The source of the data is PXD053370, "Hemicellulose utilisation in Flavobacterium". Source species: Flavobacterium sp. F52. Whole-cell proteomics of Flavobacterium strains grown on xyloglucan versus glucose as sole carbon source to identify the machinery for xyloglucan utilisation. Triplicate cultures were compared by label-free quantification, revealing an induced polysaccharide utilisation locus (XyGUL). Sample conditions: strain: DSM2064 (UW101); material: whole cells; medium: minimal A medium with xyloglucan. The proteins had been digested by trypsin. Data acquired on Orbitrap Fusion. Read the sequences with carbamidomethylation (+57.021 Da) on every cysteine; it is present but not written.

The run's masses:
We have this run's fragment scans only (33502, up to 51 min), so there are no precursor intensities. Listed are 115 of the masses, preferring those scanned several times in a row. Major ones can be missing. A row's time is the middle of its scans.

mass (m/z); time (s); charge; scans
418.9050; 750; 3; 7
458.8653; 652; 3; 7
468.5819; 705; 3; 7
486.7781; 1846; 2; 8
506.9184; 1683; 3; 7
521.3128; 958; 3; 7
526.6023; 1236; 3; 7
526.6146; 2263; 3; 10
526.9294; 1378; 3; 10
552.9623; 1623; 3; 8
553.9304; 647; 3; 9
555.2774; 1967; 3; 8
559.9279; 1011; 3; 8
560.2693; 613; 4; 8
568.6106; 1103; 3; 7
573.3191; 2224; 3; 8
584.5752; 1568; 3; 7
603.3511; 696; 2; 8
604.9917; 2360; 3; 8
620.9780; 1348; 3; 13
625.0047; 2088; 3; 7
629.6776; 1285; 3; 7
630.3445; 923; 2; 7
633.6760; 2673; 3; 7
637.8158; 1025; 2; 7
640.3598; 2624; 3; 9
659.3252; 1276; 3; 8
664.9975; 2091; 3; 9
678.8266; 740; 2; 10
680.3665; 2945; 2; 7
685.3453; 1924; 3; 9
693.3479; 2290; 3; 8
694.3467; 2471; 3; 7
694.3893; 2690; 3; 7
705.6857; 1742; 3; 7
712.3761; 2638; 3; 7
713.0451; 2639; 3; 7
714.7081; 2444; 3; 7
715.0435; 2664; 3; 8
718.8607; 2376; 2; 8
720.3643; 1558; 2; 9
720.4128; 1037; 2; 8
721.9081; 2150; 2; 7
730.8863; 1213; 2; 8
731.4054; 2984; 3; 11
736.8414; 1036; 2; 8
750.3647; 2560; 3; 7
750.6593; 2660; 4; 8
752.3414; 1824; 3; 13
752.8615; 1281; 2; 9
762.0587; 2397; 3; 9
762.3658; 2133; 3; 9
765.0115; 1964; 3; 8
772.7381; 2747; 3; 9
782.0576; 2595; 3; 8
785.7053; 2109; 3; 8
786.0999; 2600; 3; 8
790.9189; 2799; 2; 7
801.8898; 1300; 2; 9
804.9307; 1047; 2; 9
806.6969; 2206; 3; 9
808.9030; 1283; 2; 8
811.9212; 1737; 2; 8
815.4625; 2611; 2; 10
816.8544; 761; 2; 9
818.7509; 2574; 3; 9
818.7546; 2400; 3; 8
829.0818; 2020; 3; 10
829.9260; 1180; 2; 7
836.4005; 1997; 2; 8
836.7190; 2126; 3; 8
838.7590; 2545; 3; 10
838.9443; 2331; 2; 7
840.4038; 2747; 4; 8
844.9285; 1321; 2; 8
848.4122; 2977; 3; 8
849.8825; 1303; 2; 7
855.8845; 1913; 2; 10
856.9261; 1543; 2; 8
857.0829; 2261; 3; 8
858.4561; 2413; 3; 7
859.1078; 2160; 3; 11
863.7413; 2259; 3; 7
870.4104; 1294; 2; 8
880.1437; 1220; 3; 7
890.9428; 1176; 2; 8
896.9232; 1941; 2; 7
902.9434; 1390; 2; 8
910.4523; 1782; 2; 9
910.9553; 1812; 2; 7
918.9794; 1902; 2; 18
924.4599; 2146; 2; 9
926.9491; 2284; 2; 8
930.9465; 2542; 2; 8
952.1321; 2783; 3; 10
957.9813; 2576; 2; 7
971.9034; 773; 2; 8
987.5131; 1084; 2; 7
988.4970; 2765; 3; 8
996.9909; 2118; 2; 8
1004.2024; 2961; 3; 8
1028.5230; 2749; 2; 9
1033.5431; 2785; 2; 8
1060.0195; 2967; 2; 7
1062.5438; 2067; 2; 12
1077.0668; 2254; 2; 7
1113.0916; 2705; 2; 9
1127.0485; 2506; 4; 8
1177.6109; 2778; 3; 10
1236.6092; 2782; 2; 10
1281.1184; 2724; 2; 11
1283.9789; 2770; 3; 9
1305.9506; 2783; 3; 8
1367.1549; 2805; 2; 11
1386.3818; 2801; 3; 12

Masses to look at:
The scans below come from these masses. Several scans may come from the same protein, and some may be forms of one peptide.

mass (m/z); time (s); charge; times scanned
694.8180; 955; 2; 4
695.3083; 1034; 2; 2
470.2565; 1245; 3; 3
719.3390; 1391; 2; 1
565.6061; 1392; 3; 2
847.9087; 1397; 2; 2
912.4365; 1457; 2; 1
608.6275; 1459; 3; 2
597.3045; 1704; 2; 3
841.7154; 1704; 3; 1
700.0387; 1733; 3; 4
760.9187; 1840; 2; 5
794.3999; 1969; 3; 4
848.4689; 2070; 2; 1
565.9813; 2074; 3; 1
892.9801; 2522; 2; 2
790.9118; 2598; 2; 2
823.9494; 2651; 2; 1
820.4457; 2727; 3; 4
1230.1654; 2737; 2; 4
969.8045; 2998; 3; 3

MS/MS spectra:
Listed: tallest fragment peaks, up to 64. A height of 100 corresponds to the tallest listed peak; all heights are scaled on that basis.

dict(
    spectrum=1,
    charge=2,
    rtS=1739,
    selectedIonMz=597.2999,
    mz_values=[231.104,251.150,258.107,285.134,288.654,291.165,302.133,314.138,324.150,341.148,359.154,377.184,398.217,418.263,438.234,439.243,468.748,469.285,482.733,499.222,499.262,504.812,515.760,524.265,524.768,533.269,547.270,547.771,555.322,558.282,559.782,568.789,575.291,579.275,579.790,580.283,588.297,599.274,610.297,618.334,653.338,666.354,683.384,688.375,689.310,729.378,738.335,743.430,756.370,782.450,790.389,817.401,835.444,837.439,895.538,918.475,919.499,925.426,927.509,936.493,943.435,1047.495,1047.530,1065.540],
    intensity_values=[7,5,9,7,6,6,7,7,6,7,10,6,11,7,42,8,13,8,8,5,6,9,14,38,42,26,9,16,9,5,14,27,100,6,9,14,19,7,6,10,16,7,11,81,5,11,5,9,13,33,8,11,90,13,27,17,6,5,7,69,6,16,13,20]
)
Top hit: GAETFLHFGSK
Confidence: near certain
Lower-ranked matches: none found
Assignments: internal-LH at 251.150, b(3) at 258.107, internal-HF at 285.134, y(3) at 291.165, internal-AET at 302.133, b(4)-H2O at 341.148, b(4) at 359.154, internal-FLH at 398.217, y(4) at 438.234, y(8)++ at 468.748, internal-TFLH at 499.262, y(9)-H2O++ at 524.265, y(9)-H2O++ 13C at 524.768, y(9)++ at 533.269, y(10)-H2O++ at 559.782, y(10)++ at 568.789, y(5) at 575.291, precursor-H2O++ at 588.297, y(6) at 688.375, b(7) at 756.370, y(7) at 835.444, y(8)-H2O at 918.475, y(8) at 936.493, b(10) at 1047.495, y(9)-H2O at 1047.530, y(9) at 1065.540

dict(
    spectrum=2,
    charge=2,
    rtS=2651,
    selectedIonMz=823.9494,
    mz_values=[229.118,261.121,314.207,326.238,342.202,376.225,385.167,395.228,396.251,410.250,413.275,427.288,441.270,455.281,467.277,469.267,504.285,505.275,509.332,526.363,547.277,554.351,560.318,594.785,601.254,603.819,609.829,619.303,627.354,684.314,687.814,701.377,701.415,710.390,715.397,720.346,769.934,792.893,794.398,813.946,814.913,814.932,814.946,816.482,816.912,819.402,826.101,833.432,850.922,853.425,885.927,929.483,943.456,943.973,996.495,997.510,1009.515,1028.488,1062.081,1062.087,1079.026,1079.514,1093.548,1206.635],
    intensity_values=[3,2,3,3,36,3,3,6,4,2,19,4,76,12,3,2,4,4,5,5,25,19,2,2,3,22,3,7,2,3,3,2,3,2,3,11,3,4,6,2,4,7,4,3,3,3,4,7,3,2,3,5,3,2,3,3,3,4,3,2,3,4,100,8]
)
Top hit: LDLVLPYLTDTIDR
Confidence: near certain
Lower-ranked matches: none found
Assignments: b(2) at 229.118, internal-PY at 261.121, a(3) at 314.207, b(3) at 342.202, a(4) at 413.275, b(4) at 441.270, y(9)++ at 547.277, b(5) at 554.351, y(10)++ at 603.819, y(5) at 619.303, y(12)-NH3++ at 701.377, y(6) at 720.346, precursor-H2O++ at 814.946, y(7) at 833.432, y(8) at 996.495, y(9) at 1093.548, y(10) at 1206.635

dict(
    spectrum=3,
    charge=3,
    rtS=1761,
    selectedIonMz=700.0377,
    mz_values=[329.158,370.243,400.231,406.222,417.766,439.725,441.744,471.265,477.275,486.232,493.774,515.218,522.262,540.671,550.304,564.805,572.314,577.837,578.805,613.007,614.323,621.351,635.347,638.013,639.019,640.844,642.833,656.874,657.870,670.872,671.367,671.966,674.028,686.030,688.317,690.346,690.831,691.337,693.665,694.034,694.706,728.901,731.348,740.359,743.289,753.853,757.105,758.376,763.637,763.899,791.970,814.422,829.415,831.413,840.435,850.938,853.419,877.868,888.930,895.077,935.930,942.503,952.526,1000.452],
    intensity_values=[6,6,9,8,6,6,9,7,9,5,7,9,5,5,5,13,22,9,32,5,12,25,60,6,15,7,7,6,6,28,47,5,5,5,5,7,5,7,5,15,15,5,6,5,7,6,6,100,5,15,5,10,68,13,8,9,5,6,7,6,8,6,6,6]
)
Top hit: no reliable match

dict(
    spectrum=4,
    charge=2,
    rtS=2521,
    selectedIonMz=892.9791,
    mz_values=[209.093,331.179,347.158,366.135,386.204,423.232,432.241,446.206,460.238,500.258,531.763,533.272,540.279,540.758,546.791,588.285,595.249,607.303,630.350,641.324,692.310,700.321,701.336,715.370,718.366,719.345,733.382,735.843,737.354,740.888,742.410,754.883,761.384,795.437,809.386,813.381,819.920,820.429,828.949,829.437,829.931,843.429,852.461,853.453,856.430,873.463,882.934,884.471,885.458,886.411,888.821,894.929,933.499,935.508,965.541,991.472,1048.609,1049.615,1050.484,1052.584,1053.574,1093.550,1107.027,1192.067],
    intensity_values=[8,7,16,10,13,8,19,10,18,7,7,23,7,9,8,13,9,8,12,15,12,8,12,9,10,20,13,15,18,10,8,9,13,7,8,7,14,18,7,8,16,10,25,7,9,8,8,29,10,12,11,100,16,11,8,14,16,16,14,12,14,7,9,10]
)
Top hit: KQEFSISLGGPFSFIK
Confidence: near certain
Lower-ranked matches: none found
Assignments: b(3) at 386.204, b(4) at 533.272, b(6)-H2O at 715.370, b(6) at 733.382, b(14)-NH3++ at 754.883, y(7) at 795.437, b(15)++ at 819.920, b(7) at 820.429, y(15)++ at 828.949, y(8) at 852.461, precursor-NH3++ at 884.471, b(8) at 933.499, y(9) at 965.541, y(10) at 1052.584

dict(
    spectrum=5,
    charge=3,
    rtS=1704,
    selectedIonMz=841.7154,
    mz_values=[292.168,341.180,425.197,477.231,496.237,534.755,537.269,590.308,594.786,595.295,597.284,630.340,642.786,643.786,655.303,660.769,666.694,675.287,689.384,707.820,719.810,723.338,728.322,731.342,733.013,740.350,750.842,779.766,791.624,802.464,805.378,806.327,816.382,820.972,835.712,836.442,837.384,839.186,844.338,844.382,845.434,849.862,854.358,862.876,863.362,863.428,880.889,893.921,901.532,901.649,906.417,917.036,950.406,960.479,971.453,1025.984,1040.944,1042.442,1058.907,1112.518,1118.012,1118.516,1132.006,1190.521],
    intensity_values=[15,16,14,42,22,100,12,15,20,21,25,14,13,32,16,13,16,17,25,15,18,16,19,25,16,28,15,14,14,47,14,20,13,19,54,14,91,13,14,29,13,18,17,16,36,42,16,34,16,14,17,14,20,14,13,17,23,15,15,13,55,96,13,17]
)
Top hit: KGGSIADYAFNDSEPDKMTAYDK
Confidence: very likely
Lower-ranked matches: none found
Assignments: internal-PDK at 341.180, y(3) at 425.197, y(8)-H2O++ at 477.231, y(4) at 496.237, y(9)++ at 534.755, y(5) at 597.284, y(11)++ at 642.786, b(14)-NH3++ at 719.810, y(6) at 728.322, precursor-H2O+++ at 835.712, b(9) at 863.428, y(8) at 971.453, y(18)++ at 1040.944, y(20)-H2O++ at 1132.006

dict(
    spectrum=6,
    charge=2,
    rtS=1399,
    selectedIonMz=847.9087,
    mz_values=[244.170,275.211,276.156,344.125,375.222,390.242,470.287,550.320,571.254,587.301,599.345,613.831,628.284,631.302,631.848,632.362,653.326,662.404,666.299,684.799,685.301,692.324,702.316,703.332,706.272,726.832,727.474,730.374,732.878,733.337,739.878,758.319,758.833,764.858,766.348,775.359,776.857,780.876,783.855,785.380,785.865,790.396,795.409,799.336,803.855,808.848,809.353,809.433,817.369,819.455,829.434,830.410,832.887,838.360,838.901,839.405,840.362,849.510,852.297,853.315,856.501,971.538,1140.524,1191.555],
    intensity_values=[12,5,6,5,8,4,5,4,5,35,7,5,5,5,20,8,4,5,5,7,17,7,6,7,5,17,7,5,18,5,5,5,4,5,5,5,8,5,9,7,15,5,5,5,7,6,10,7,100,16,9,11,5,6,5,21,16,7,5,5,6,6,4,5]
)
Top hit: DDSDYKDELLKEPK
Confidence: near certain
Lower-ranked matches: none found
Assignments: y(2) at 244.170, y(9)++ at 550.320, y(10)++ at 631.848, b(6)-H2O at 706.272, y(6) at 727.474, y(12)++ at 732.878, b(13)-NH3++ at 766.348, y(13)++ at 790.396, precursor-H2O++ at 838.901, precursor-NH3++ at 839.405, y(7) at 856.501, y(8) at 971.538

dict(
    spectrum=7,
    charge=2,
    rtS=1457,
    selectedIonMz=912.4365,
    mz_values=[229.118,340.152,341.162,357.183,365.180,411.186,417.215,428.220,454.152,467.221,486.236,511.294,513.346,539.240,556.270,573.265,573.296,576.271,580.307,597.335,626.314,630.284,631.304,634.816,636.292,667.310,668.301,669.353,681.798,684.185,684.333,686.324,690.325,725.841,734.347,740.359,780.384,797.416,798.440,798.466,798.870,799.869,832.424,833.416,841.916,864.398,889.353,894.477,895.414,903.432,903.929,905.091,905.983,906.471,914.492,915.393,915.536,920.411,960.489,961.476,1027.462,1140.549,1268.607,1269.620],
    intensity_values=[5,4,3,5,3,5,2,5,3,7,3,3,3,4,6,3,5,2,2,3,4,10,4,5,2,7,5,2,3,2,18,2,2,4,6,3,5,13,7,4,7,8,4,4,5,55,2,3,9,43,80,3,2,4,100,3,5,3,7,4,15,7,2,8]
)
Top hit: QVEAQQIYPHYYER
Confidence: near certain
Lower-ranked matches: none found
Assignments: internal-VE at 229.118, b(3)-NH3 at 340.152, b(3) at 357.183, b(4)-NH3 at 411.186, b(4) at 428.220, y(3) at 467.221, b(5)-NH3 at 539.240, b(5) at 556.270, y(4) at 630.284, y(9)++ at 634.816, b(6)-NH3 at 667.310, b(6) at 684.333, y(10)-NH3++ at 690.325, y(11)-NH3++ at 725.841, y(11)++ at 734.347, b(7)-NH3 at 780.384, b(7) at 797.416, y(12)++ at 798.870, y(6) at 864.398, precursor-H2O++ at 903.432, precursor-NH3++ at 903.929, b(8) at 960.489, y(7) at 1027.462, y(8) at 1140.549, y(9) at 1268.607

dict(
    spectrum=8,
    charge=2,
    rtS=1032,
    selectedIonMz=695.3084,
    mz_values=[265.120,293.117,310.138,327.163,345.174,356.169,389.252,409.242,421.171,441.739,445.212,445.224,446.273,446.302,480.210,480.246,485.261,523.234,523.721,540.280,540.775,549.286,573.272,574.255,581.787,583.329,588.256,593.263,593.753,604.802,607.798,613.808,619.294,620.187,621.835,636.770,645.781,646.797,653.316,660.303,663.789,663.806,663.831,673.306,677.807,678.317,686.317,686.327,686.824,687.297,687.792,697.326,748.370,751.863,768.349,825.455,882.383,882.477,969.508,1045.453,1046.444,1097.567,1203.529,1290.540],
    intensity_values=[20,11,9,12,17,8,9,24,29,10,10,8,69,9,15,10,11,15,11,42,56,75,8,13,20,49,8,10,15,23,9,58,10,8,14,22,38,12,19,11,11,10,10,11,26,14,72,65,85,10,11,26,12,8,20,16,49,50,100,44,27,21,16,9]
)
Top hit: VSGTYNN(deam)DEYVK
Confidence: very likely
Lower-ranked matches: none found
Assignments: b(4)-H2O at 327.163, b(4) at 345.174, y(3) at 409.242, y(8)++ at 523.234, y(10)-H2O++ at 593.263, y(10)-NH3++ at 593.753, y(11)-H2O++ at 636.770, y(11)++ at 645.781, y(5) at 653.316, precursor-H2O++ at 686.317, precursor-H2O++ 13C at 686.824, y(6) at 768.349, y(7) at 882.383, y(8) at 1045.453, y(10) at 1203.529, y(11) at 1290.540

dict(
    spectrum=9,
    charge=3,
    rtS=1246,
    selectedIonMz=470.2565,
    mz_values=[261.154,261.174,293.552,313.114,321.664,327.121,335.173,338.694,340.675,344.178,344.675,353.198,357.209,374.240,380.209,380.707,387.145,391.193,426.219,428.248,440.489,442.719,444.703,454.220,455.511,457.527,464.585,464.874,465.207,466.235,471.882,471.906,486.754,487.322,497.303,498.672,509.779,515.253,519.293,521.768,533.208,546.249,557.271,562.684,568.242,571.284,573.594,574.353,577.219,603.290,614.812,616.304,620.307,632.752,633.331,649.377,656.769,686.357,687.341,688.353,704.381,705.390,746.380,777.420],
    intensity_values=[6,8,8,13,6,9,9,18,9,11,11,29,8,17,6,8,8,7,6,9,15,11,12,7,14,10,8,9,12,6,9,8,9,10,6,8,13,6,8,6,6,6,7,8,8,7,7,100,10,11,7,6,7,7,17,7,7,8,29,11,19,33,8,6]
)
Top hit: KKFDNAMSIINK
Confidence: near certain
Lower-ranked matches: none found
Assignments: y(2) at 261.154, b(6)-NH3++ at 344.178, y(6)++ at 353.198, y(3)-NH3 at 357.209, y(3) at 374.240, y(7)-NH3++ at 380.209, internal-KFD at 391.193, internal-SIIN at 428.248, precursor-NH3+++ at 464.585, y(4) at 487.322, b(4) at 519.293, y(5) at 574.353, b(5)-NH3 at 616.304, b(5) at 633.331, b(6)-H2O at 686.357, b(6)-NH3 at 687.341, b(6) at 704.381, y(6) at 705.390

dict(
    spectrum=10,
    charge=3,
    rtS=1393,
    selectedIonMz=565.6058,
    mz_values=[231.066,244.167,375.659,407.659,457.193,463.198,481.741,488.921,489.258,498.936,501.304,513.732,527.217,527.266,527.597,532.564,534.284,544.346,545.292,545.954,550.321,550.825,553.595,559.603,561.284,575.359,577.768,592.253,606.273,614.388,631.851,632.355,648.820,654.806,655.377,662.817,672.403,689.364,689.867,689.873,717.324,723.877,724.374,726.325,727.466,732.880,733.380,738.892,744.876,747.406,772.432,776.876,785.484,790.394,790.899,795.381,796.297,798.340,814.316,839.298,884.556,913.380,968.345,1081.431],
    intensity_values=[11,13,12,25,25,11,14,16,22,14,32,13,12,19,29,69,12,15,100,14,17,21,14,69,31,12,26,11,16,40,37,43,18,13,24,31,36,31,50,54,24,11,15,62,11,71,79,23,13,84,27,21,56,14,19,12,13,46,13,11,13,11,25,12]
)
The same neutral mass as scan 6, at another charge and at about the same time. The peaks in common include scan 6's y(2), y(6), y(9)++, y(10)++, y(12)++ and y(13)++.
Top hit: DDSDYKDELLKEPK
Confidence: near certain
Lower-ranked matches: none found
Assignments: y(2) at 244.167, y(12)+++ at 488.921, y(12)+++ 13C at 489.258, y(4) at 501.304, y(13)+++ at 527.266, y(13)+++ 13C at 527.597, y(9)++ at 550.321, y(9)++ 13C at 550.825, precursor-H2O+++ at 559.603, y(5) at 614.388, y(10)++ at 631.851, y(10)++ 13C at 632.355, y(11)++ at 689.364, y(11)++ 13C at 689.867, b(12)-H2O++ at 717.324, y(12)-H2O++ at 723.877, y(12)-NH3++ at 724.374, b(12)++ at 726.325, y(6) at 727.466, y(12)++ at 732.880, y(12)++ 13C at 733.380, y(13)++ at 790.394, y(13)++ 13C at 790.899, b(7) at 839.298, b(8) at 968.345, b(9) at 1081.431

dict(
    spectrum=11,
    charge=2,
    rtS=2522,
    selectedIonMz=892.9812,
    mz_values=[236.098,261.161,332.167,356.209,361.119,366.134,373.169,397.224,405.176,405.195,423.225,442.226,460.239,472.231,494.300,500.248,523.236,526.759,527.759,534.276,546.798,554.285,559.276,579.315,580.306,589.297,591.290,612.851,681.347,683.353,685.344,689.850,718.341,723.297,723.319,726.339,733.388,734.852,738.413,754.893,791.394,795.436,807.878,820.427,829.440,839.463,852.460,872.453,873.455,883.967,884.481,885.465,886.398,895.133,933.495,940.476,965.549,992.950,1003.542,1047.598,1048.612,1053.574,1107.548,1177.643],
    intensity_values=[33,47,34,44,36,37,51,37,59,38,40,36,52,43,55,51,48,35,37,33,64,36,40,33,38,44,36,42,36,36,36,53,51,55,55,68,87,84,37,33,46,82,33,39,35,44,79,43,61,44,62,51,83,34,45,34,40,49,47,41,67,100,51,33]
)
Same precursor as scan 4 and at about the same time. Shared peaks include that scan's b(6), b(7), b(8), y(7), y(8) and y(9).
Top hit: KQEFSISLGGPFSFIK
Confidence: very likely
Lower-ranked matches: none found
Assignments: internal-QEF at 405.176, y(4) at 494.300, b(13)-NH3++ at 681.347, b(13)++ at 689.850, b(6) at 733.388, y(6) at 738.413, y(7) at 795.436, b(7) at 820.427, y(8) at 852.460, precursor-H2O++ at 883.967, precursor-NH3++ at 884.481, b(8) at 933.495, y(9) at 965.549

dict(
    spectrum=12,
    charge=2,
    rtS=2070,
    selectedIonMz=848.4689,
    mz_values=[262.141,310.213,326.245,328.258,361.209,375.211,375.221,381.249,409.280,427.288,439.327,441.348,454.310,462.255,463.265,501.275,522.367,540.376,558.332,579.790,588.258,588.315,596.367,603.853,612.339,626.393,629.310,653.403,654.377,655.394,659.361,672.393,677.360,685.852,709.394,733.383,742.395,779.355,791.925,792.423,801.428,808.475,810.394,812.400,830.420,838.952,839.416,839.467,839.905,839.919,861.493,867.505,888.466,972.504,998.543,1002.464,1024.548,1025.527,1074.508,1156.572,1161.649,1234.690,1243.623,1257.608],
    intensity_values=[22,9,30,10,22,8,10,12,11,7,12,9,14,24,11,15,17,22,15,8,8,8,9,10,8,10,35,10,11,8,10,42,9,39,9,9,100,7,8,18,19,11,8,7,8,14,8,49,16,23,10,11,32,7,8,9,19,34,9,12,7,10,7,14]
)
Top hit: IVLLTMHSEPLTVDK
Confidence: near certain
Lower-ranked matches: none found
Assignments: y(2) at 262.141, b(3) at 326.245, y(3) at 361.209, b(4) at 439.327, y(4) at 462.255, b(5)-H2O at 522.367, b(5) at 540.376, y(11)++ at 629.310, b(6)-H2O at 653.403, y(6)-H2O at 654.377, b(12)-H2O++ at 659.361, y(6) at 672.393, y(12)++ at 685.852, y(13)-H2O++ at 733.383, y(13)++ at 742.395, y(14)++ at 791.925, y(7) at 801.428, b(7) at 808.475, precursor-H2O++ at 839.467, y(8) at 888.466, b(9) at 1024.548, y(9) at 1025.527, y(10) at 1156.572, b(11) at 1234.690, y(11) at 1257.608

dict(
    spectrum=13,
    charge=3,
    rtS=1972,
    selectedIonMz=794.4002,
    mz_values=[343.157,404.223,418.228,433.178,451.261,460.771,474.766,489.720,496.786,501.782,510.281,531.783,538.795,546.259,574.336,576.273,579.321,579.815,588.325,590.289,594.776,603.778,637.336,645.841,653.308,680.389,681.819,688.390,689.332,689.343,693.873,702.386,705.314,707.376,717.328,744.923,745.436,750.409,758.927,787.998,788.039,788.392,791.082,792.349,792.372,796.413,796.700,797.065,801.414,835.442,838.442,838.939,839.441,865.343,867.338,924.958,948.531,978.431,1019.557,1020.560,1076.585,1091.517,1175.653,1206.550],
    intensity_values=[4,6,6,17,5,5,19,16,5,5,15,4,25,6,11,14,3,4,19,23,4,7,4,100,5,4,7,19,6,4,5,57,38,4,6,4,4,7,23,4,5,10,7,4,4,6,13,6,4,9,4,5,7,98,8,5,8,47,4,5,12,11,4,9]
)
Top hit: ISLHQQQLAGVDIICDGEQTR
Confidence: near certain
Lower-ranked matches: none found
Assignments: y(3) at 404.223, b(7)++ at 418.228, y(7)++ at 433.178, b(4) at 451.261, b(8)++ at 474.766, y(8)++ at 489.720, b(9)++ at 510.281, b(10)++ at 538.795, y(9)++ at 546.259, b(5) at 579.321, b(11)-NH3++ at 579.815, b(11)++ at 588.325, y(5) at 590.289, y(10)-H2O++ at 594.776, y(10)++ at 603.778, b(12)-NH3++ at 637.336, b(12)++ at 645.841, y(11)++ at 653.308, y(12)++ at 681.819, b(13)-NH3++ at 693.873, b(13)++ at 702.386, y(6) at 705.314, b(6) at 707.376, y(13)++ at 717.328, b(14)-NH3++ at 750.409, b(14)++ at 758.927, precursor-H2O+++ at 788.392, b(7) at 835.442, b(15)++ at 838.939, b(15)++ 13C at 839.441, y(7) at 865.343, b(17)++ at 924.958, b(8) at 948.531, y(8) at 978.431, b(9) at 1019.557, b(9) 13C at 1020.560, b(10) at 1076.585, y(9) at 1091.517, b(11) at 1175.653, y(10) at 1206.550

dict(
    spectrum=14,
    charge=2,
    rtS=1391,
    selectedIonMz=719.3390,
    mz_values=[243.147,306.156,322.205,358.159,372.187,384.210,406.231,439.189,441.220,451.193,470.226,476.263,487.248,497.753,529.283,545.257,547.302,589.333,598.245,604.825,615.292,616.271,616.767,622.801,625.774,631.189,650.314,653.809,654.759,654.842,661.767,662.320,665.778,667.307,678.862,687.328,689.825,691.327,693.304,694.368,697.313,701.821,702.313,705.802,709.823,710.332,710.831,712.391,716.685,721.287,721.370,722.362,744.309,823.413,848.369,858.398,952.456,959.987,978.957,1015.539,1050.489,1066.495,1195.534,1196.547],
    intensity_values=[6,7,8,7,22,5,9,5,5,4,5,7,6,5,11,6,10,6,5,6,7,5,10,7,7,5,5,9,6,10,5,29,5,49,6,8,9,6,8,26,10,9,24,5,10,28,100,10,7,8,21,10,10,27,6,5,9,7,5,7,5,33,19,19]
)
Top hit: NKENEEFAAVMR
Confidence: near certain
Lower-ranked matches: none found
Assignments: b(2) at 243.147, y(2) at 306.156, b(3) at 372.187, y(4) at 476.263, y(5) at 547.302, b(5)-NH3 at 598.245, y(11)-NH3++ at 653.809, y(11)++ at 662.320, y(6) at 694.368, precursor-H2O++ at 710.332, precursor-NH3++ at 710.831, b(6) at 744.309, y(7) at 823.413, y(8) at 952.456, y(9) at 1066.495, y(10) at 1195.534, y(10) 13C at 1196.547

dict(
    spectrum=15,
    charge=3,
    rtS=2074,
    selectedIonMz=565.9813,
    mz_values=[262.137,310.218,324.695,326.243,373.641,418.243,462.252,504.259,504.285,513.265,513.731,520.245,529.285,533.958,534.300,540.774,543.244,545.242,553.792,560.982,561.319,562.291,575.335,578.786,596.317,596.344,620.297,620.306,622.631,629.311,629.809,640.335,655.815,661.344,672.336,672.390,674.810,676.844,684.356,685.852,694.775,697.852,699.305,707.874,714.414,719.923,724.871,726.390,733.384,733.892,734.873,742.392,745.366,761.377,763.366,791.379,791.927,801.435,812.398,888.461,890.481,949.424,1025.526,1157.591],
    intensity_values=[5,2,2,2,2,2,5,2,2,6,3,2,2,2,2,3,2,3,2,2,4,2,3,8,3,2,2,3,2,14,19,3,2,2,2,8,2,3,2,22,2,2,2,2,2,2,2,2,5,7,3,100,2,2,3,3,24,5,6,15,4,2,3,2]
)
Same neutral mass as scan 12, at another charge and at about the same time. The peaks in common include scan 12's y(6), y(7), y(8), y(9), y(11)++, y(12)++, y(13)++ and y(14)++.
Top hit: IVLLTMHSEPLTVDK
Confidence: near certain
Lower-ranked matches: none found
Assignments: y(2) at 262.137, b(3) at 326.243, y(4) at 462.252, y(9)-H2O++ at 504.259, y(9)++ at 513.265, y(5) at 575.335, y(10)++ at 578.786, y(11)-H2O++ at 620.306, y(11)++ at 629.311, y(11)++ 13C at 629.809, y(6) at 672.390, y(12)-H2O++ at 676.844, y(12)++ at 685.852, y(13)-H2O++ at 733.384, y(13)-H2O++ 13C at 733.892, y(13)++ at 742.392, y(14)++ at 791.927, y(7) at 801.435, y(8) at 888.461, y(9) at 1025.526

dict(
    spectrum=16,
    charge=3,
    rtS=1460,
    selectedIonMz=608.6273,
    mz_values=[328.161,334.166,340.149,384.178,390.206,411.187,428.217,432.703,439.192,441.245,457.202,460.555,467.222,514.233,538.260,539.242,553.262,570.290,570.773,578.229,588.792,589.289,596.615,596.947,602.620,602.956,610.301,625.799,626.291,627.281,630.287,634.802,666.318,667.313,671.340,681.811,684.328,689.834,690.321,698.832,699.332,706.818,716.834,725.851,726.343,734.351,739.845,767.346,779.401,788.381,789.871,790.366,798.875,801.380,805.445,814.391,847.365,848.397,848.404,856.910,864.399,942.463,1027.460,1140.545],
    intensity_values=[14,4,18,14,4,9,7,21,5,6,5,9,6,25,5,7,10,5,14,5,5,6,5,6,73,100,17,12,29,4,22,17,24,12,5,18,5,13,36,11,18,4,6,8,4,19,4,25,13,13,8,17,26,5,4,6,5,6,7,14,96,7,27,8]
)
The same neutral mass as scan 7, at another charge and at about the same time. Shared peaks include that scan's y(3), y(4), y(6), y(7), y(8), y(9)++, y(11)++ and y(12)++.
Top hit: QVEAQQIYPHYYER
Confidence: near certain
Lower-ranked matches: none found
Assignments: internal-AQQ at 328.161, b(3)-NH3 at 340.149, y(5)++ at 384.178, b(4)-NH3 at 411.187, b(4) at 428.217, y(6)++ at 432.703, internal-AQQI at 441.245, internal-EAQQ at 457.202, y(3) at 467.222, y(7)++ at 514.233, b(5)-H2O at 538.260, b(5)-NH3 at 539.242, y(8)++ at 570.773, b(10)-H2O++ at 588.792, b(10)-NH3++ at 589.289, precursor-H2O+++ at 602.620, precursor-NH3+++ at 602.956, y(9)-H2O++ at 625.799, y(9)-NH3++ at 626.291, y(4) at 630.287, y(9)++ at 634.802, b(6)-H2O at 666.318, b(6) at 684.328, y(10)-H2O++ at 689.834, y(10)-NH3++ at 690.321, y(10)++ at 698.832, y(10)++ 13C at 699.332, y(11)++ at 734.351, y(5) at 767.346, b(7)-H2O at 779.401, y(12)-H2O++ at 789.871, y(12)-NH3++ at 790.366, y(12)++ at 798.875, y(6)-NH3 at 847.365, y(13)++ at 848.404, y(6) at 864.399, b(8)-H2O at 942.463, y(7) at 1027.460, y(8) at 1140.545

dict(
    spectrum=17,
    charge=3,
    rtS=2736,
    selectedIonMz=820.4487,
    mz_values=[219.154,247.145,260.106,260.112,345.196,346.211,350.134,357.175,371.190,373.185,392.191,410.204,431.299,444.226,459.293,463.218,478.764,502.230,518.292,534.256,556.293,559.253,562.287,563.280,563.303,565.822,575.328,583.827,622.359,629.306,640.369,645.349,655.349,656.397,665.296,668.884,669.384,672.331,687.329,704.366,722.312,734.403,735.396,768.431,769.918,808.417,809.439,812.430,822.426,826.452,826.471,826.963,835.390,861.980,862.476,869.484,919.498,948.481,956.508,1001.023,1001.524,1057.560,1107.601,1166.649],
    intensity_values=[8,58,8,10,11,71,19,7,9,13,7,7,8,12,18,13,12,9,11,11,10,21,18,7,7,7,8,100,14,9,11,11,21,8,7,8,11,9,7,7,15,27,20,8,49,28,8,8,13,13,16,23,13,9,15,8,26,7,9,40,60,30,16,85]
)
Top hit: VFVIYDAIAMGIPLSTIHEITR
Confidence: near certain
Lower-ranked matches: none found
Assignments: b(2) at 247.145, internal-AMG at 260.106, b(3) at 346.211, internal-YDA at 350.134, internal-DAIA at 371.190, a(4) at 431.299, b(4) at 459.293, internal-IYDA at 463.218, y(8)++ at 478.764, y(4) at 518.292, y(10)++ at 583.827, b(5) at 622.359, y(11)++ at 640.369, y(5) at 655.349, y(12)++ at 668.884, y(12)++ 13C at 669.384, y(13)++ at 734.403, y(6) at 768.431, y(14)++ at 769.918, b(7) at 808.417, y(15)++ at 826.471, y(16)++ at 861.980, y(16)++ 13C at 862.476, y(7) at 869.484, y(17)++ at 919.498, y(8) at 956.508, y(18)++ at 1001.023, y(18)++ 13C at 1001.524, y(19)++ at 1057.560, y(10) at 1166.649

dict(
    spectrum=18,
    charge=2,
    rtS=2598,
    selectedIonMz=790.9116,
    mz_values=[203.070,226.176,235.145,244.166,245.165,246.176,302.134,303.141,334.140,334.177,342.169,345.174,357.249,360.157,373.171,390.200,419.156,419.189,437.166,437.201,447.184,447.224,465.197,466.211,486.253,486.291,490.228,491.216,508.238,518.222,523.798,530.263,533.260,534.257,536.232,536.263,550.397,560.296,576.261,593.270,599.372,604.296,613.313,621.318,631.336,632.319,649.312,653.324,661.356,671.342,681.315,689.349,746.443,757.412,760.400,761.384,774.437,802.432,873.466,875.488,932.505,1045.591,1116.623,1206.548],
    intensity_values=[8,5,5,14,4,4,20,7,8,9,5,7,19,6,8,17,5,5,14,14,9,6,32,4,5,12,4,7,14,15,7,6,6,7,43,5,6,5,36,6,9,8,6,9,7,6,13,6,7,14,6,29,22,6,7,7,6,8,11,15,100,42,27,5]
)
Top hit: SDVYALGEFLEIPK
Confidence: near certain
Lower-ranked matches: none found
Assignments: y(2) at 244.166, b(3) at 302.134, internal-GEF at 334.140, internal-VYA at 334.177, y(3) at 357.249, internal-EFL at 390.200, a(4) at 437.201, b(4)-H2O at 447.184, internal-LGEF at 447.224, b(4) at 465.197, y(4) at 486.291, a(5) at 508.238, b(5)-H2O at 518.222, b(5) at 536.232, y(5) at 599.372, a(6) at 621.318, y(11)-H2O++ at 631.336, b(6) at 649.312, y(6) at 746.443, y(7) at 875.488, y(8) at 932.505, y(9) at 1045.591, y(10) at 1116.623

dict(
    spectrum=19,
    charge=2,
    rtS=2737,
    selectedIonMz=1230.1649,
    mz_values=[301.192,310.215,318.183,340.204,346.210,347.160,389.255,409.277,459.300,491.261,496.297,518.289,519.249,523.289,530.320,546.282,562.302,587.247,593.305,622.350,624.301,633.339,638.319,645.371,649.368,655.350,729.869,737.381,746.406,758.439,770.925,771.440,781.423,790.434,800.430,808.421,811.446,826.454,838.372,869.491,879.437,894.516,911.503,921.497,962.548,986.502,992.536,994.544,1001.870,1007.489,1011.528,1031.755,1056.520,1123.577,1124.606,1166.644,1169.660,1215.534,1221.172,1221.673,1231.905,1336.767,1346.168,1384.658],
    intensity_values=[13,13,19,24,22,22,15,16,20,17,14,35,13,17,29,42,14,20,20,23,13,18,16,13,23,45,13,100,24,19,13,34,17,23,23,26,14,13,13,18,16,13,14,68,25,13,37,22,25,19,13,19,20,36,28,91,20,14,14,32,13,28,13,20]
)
Same neutral mass as scan 17, at another charge and at about the same time. Recurring here: that scan's b(4), b(5), b(7), y(4), y(5), y(7), y(10) and y(15)++.
Top hit: VFVIYDAIAMGIPLSTIHEITR
Confidence: near certain
Lower-ranked matches: none found
Assignments: b(3) at 346.210, y(3) at 389.255, b(4) at 459.300, y(4) at 518.289, internal-FVIY at 523.289, b(5) at 622.350, y(5)-NH3 at 638.319, y(5) at 655.350, b(6) at 737.381, b(7) at 808.421, y(15)++ at 826.454, y(7) at 869.491, b(8) at 921.497, b(9) at 992.536, b(10) at 1123.577, y(10) at 1166.644, precursor-H2O++ at 1221.172, precursor-NH3++ at 1221.673, y(12) at 1336.767

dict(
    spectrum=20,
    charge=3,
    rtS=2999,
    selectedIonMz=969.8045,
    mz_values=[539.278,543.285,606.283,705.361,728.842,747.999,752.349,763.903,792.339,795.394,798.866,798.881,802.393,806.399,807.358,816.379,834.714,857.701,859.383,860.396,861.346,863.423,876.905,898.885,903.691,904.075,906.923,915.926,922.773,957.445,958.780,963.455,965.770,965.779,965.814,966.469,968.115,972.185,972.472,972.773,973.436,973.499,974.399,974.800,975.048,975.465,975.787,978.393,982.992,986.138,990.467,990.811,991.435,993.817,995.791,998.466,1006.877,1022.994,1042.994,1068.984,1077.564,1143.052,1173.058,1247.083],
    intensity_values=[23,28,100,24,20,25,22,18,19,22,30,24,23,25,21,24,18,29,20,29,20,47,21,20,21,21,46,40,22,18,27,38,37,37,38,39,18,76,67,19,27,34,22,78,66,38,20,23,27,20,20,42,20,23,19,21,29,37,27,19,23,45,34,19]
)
Top hit: SGASISYMYKVDAEQSILTGTVSQDTR
Confidence: very likely
Lower-ranked matches: none found
Assignments: y(10)++ at 539.278, y(5) at 606.283, y(6) at 705.361, y(7) at 806.399, b(15)-NH3++ at 807.358, b(16)++ at 859.383, y(8) at 863.423, b(17)-H2O++ at 906.923, b(17)++ at 915.926, b(18)-H2O++ at 963.455, b(18)++ at 972.472, b(19)++ at 1022.994, b(20)-NH3++ at 1042.994, y(10) at 1077.564, b(22)-NH3++ at 1143.052

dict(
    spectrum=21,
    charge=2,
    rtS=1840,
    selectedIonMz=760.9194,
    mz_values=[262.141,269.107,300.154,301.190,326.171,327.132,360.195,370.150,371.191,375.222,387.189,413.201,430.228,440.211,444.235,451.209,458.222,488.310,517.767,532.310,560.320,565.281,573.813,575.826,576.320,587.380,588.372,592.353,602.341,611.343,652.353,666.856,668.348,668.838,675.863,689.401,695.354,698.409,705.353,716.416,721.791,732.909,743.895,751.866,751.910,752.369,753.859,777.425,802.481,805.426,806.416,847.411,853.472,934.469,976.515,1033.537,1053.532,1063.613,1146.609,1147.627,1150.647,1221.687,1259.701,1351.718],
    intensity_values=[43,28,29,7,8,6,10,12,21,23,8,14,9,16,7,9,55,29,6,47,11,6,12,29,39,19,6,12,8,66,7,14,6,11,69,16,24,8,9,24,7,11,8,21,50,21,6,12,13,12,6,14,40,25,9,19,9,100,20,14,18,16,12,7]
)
Top hit: GLEASPIHEVLIDK
Confidence: near certain
Lower-ranked matches: none found
Assignments: y(2) at 262.141, b(3) at 300.154, b(4) at 371.191, y(3) at 375.222, a(5) at 430.228, b(5)-H2O at 440.211, b(5) at 458.222, y(4) at 488.310, y(9)++ at 532.310, b(11)++ at 573.813, y(10)++ at 575.826, y(5) at 587.380, y(11)-H2O++ at 602.341, y(11)++ at 611.343, y(12)-H2O++ at 666.856, b(7) at 668.348, y(12)++ at 675.863, internal-PIHEVL at 689.401, y(6)-H2O at 698.409, y(6) at 716.416, precursor-H2O++ at 751.910, a(8) at 777.425, b(8) at 805.426, y(7) at 853.472, b(9) at 934.469, b(10) at 1033.537, y(9) at 1063.613, b(11) at 1146.609, y(10) at 1150.647, y(11) at 1221.687, b(12) at 1259.701

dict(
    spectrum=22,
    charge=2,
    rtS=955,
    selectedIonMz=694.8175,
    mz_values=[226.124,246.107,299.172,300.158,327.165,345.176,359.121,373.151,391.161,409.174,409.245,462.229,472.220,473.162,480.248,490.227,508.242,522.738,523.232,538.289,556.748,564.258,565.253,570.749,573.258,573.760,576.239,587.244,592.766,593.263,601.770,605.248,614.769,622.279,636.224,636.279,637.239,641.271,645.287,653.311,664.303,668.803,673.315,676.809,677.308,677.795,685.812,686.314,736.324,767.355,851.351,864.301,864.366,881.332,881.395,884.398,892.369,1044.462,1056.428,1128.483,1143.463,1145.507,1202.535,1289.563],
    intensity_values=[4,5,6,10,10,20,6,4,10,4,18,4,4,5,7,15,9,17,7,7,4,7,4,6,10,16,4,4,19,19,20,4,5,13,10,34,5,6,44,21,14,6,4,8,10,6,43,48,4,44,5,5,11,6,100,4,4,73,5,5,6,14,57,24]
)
Against scan 8, this peptide measures about 0.98 Da lighter. The peaks in common include scan 8's b(4), y(3) and y(5). Shifted by that mass, divided by the ion's charge: that scan's y(6) to 767.355, y(7) to 881.395, y(8) to 1044.462, y(8)++ to 522.738, y(10) to 1202.535.
Top hit: VSGTYNNDEYVK
Confidence: near certain
Lower-ranked matches: none found
Assignments: internal-SGT at 246.107, b(4)-H2O at 327.165, b(4) at 345.176, internal-NDE at 359.121, internal-SGTY at 409.174, y(3) at 409.245, internal-NNDE at 473.162, a(5) at 480.248, b(5)-H2O at 490.227, b(5) at 508.242, y(8)++ at 522.738, y(4) at 538.289, y(9)-H2O++ at 564.258, y(9)++ at 573.258, y(10)-H2O++ at 592.766, y(10)-NH3++ at 593.263, y(10)++ at 601.770, b(6)-NH3 at 605.248, b(6) at 622.279, y(5)-NH3 at 636.279, y(11)++ at 645.287, y(5) at 653.311, precursor-H2O++ at 685.812, precursor-NH3++ at 686.314, b(7) at 736.324, y(6) at 767.355, b(8) at 851.351, y(7)-NH3 at 864.366, y(7) at 881.395, y(8) at 1044.462, y(9)-NH3 at 1128.483, b(10) at 1143.463, y(9) at 1145.507, y(10) at 1202.535, y(11) at 1289.563

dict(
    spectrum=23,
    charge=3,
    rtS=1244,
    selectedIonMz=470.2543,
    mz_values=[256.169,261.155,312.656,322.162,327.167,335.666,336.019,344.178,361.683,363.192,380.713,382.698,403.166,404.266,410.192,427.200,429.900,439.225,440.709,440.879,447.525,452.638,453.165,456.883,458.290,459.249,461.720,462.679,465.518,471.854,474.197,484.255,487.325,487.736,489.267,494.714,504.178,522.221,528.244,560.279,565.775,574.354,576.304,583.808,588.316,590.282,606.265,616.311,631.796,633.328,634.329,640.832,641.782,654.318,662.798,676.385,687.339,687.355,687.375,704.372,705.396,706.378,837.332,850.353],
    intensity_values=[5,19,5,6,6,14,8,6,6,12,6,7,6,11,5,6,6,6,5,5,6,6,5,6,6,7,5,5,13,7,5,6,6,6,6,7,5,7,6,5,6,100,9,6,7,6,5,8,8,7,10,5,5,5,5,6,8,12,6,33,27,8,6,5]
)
Same precursor as scan 9 and at about the same time. The peaks in common include that scan's b(5), b(6), y(2), y(4), y(5) and y(6).
Top hit: KKFDNAMSIINK
Confidence: very likely
Lower-ranked matches: none found
Assignments: y(2) at 261.155, b(6)-NH3++ at 344.178, b(3) at 404.266, b(8)++ at 461.720, y(4) at 487.325, y(5) at 574.354, b(5)-NH3 at 616.311, b(5) at 633.328, y(11)++ at 640.832, b(6)-NH3 at 687.339, y(6)-H2O at 687.375, b(6) at 704.372, y(6) at 705.396

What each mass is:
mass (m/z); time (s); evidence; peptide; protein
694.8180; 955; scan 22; VSGTYNNDEYVK; -
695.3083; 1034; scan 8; VSGTYNN(deam)DEYVK; -
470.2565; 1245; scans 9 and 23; KKFDNAMSIINK; GAF domain-containing protein (A0ABY0LV37)
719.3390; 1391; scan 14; NKENEEFAAVMR; -
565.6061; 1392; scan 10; DDSDYKDELLKEPK; -
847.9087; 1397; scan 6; DDSDYKDELLKEPK; -
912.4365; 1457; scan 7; QVEAQQIYPHYYER; GAF domain-containing protein (A0ABY0LV37)
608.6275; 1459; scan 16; QVEAQQIYPHYYER; GAF domain-containing protein (A0ABY0LV37)
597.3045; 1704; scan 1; GAETFLHFGSK; -
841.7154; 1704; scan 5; KGGSIADYAFNDSEPDKMTAYDK; -
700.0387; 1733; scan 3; unlabelled; -
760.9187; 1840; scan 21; GLEASPIHEVLIDK; Carbamoyl phosphate synthase large subunit (A0A444VVM9)
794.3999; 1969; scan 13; ISLHQQQLAGVDIICDGEQTR; -
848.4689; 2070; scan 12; IVLLTMHSEPLTVDK; -
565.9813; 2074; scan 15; IVLLTMHSEPLTVDK; -
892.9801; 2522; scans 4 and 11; KQEFSISLGGPFSFIK; -
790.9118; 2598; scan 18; SDVYALGEFLEIPK; -
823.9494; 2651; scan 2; LDLVLPYLTDTIDR; GAF domain-containing protein (A0ABY0LV37)
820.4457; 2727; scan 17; VFVIYDAIAMGIPLSTIHEITR; Carbamoyl phosphate synthase large subunit (A0A444VVM9)
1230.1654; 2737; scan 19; VFVIYDAIAMGIPLSTIHEITR; Carbamoyl phosphate synthase large subunit (A0A444VVM9)
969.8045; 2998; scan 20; SGASISYMYKVDAEQSILTGTVSQDTR; -

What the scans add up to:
- Scans 2, 7, 9, 16 and 23: 3 peptides of GAF domain-containing protein (SAMN02927916_2952, A0ABY0LV37, Flavobacterium anhuiense). These scans cover residues 382-395, 567-578 and 588-601 of its 789 residues.
- Scans 17, 19 and 21: 2 peptides of Carbamoyl phosphate synthase large subunit (NU08_3249, A0A444VVM9, Flavobacterium anhuiense). These scans cover residues 196-209 and 435-456 of its 951 residues.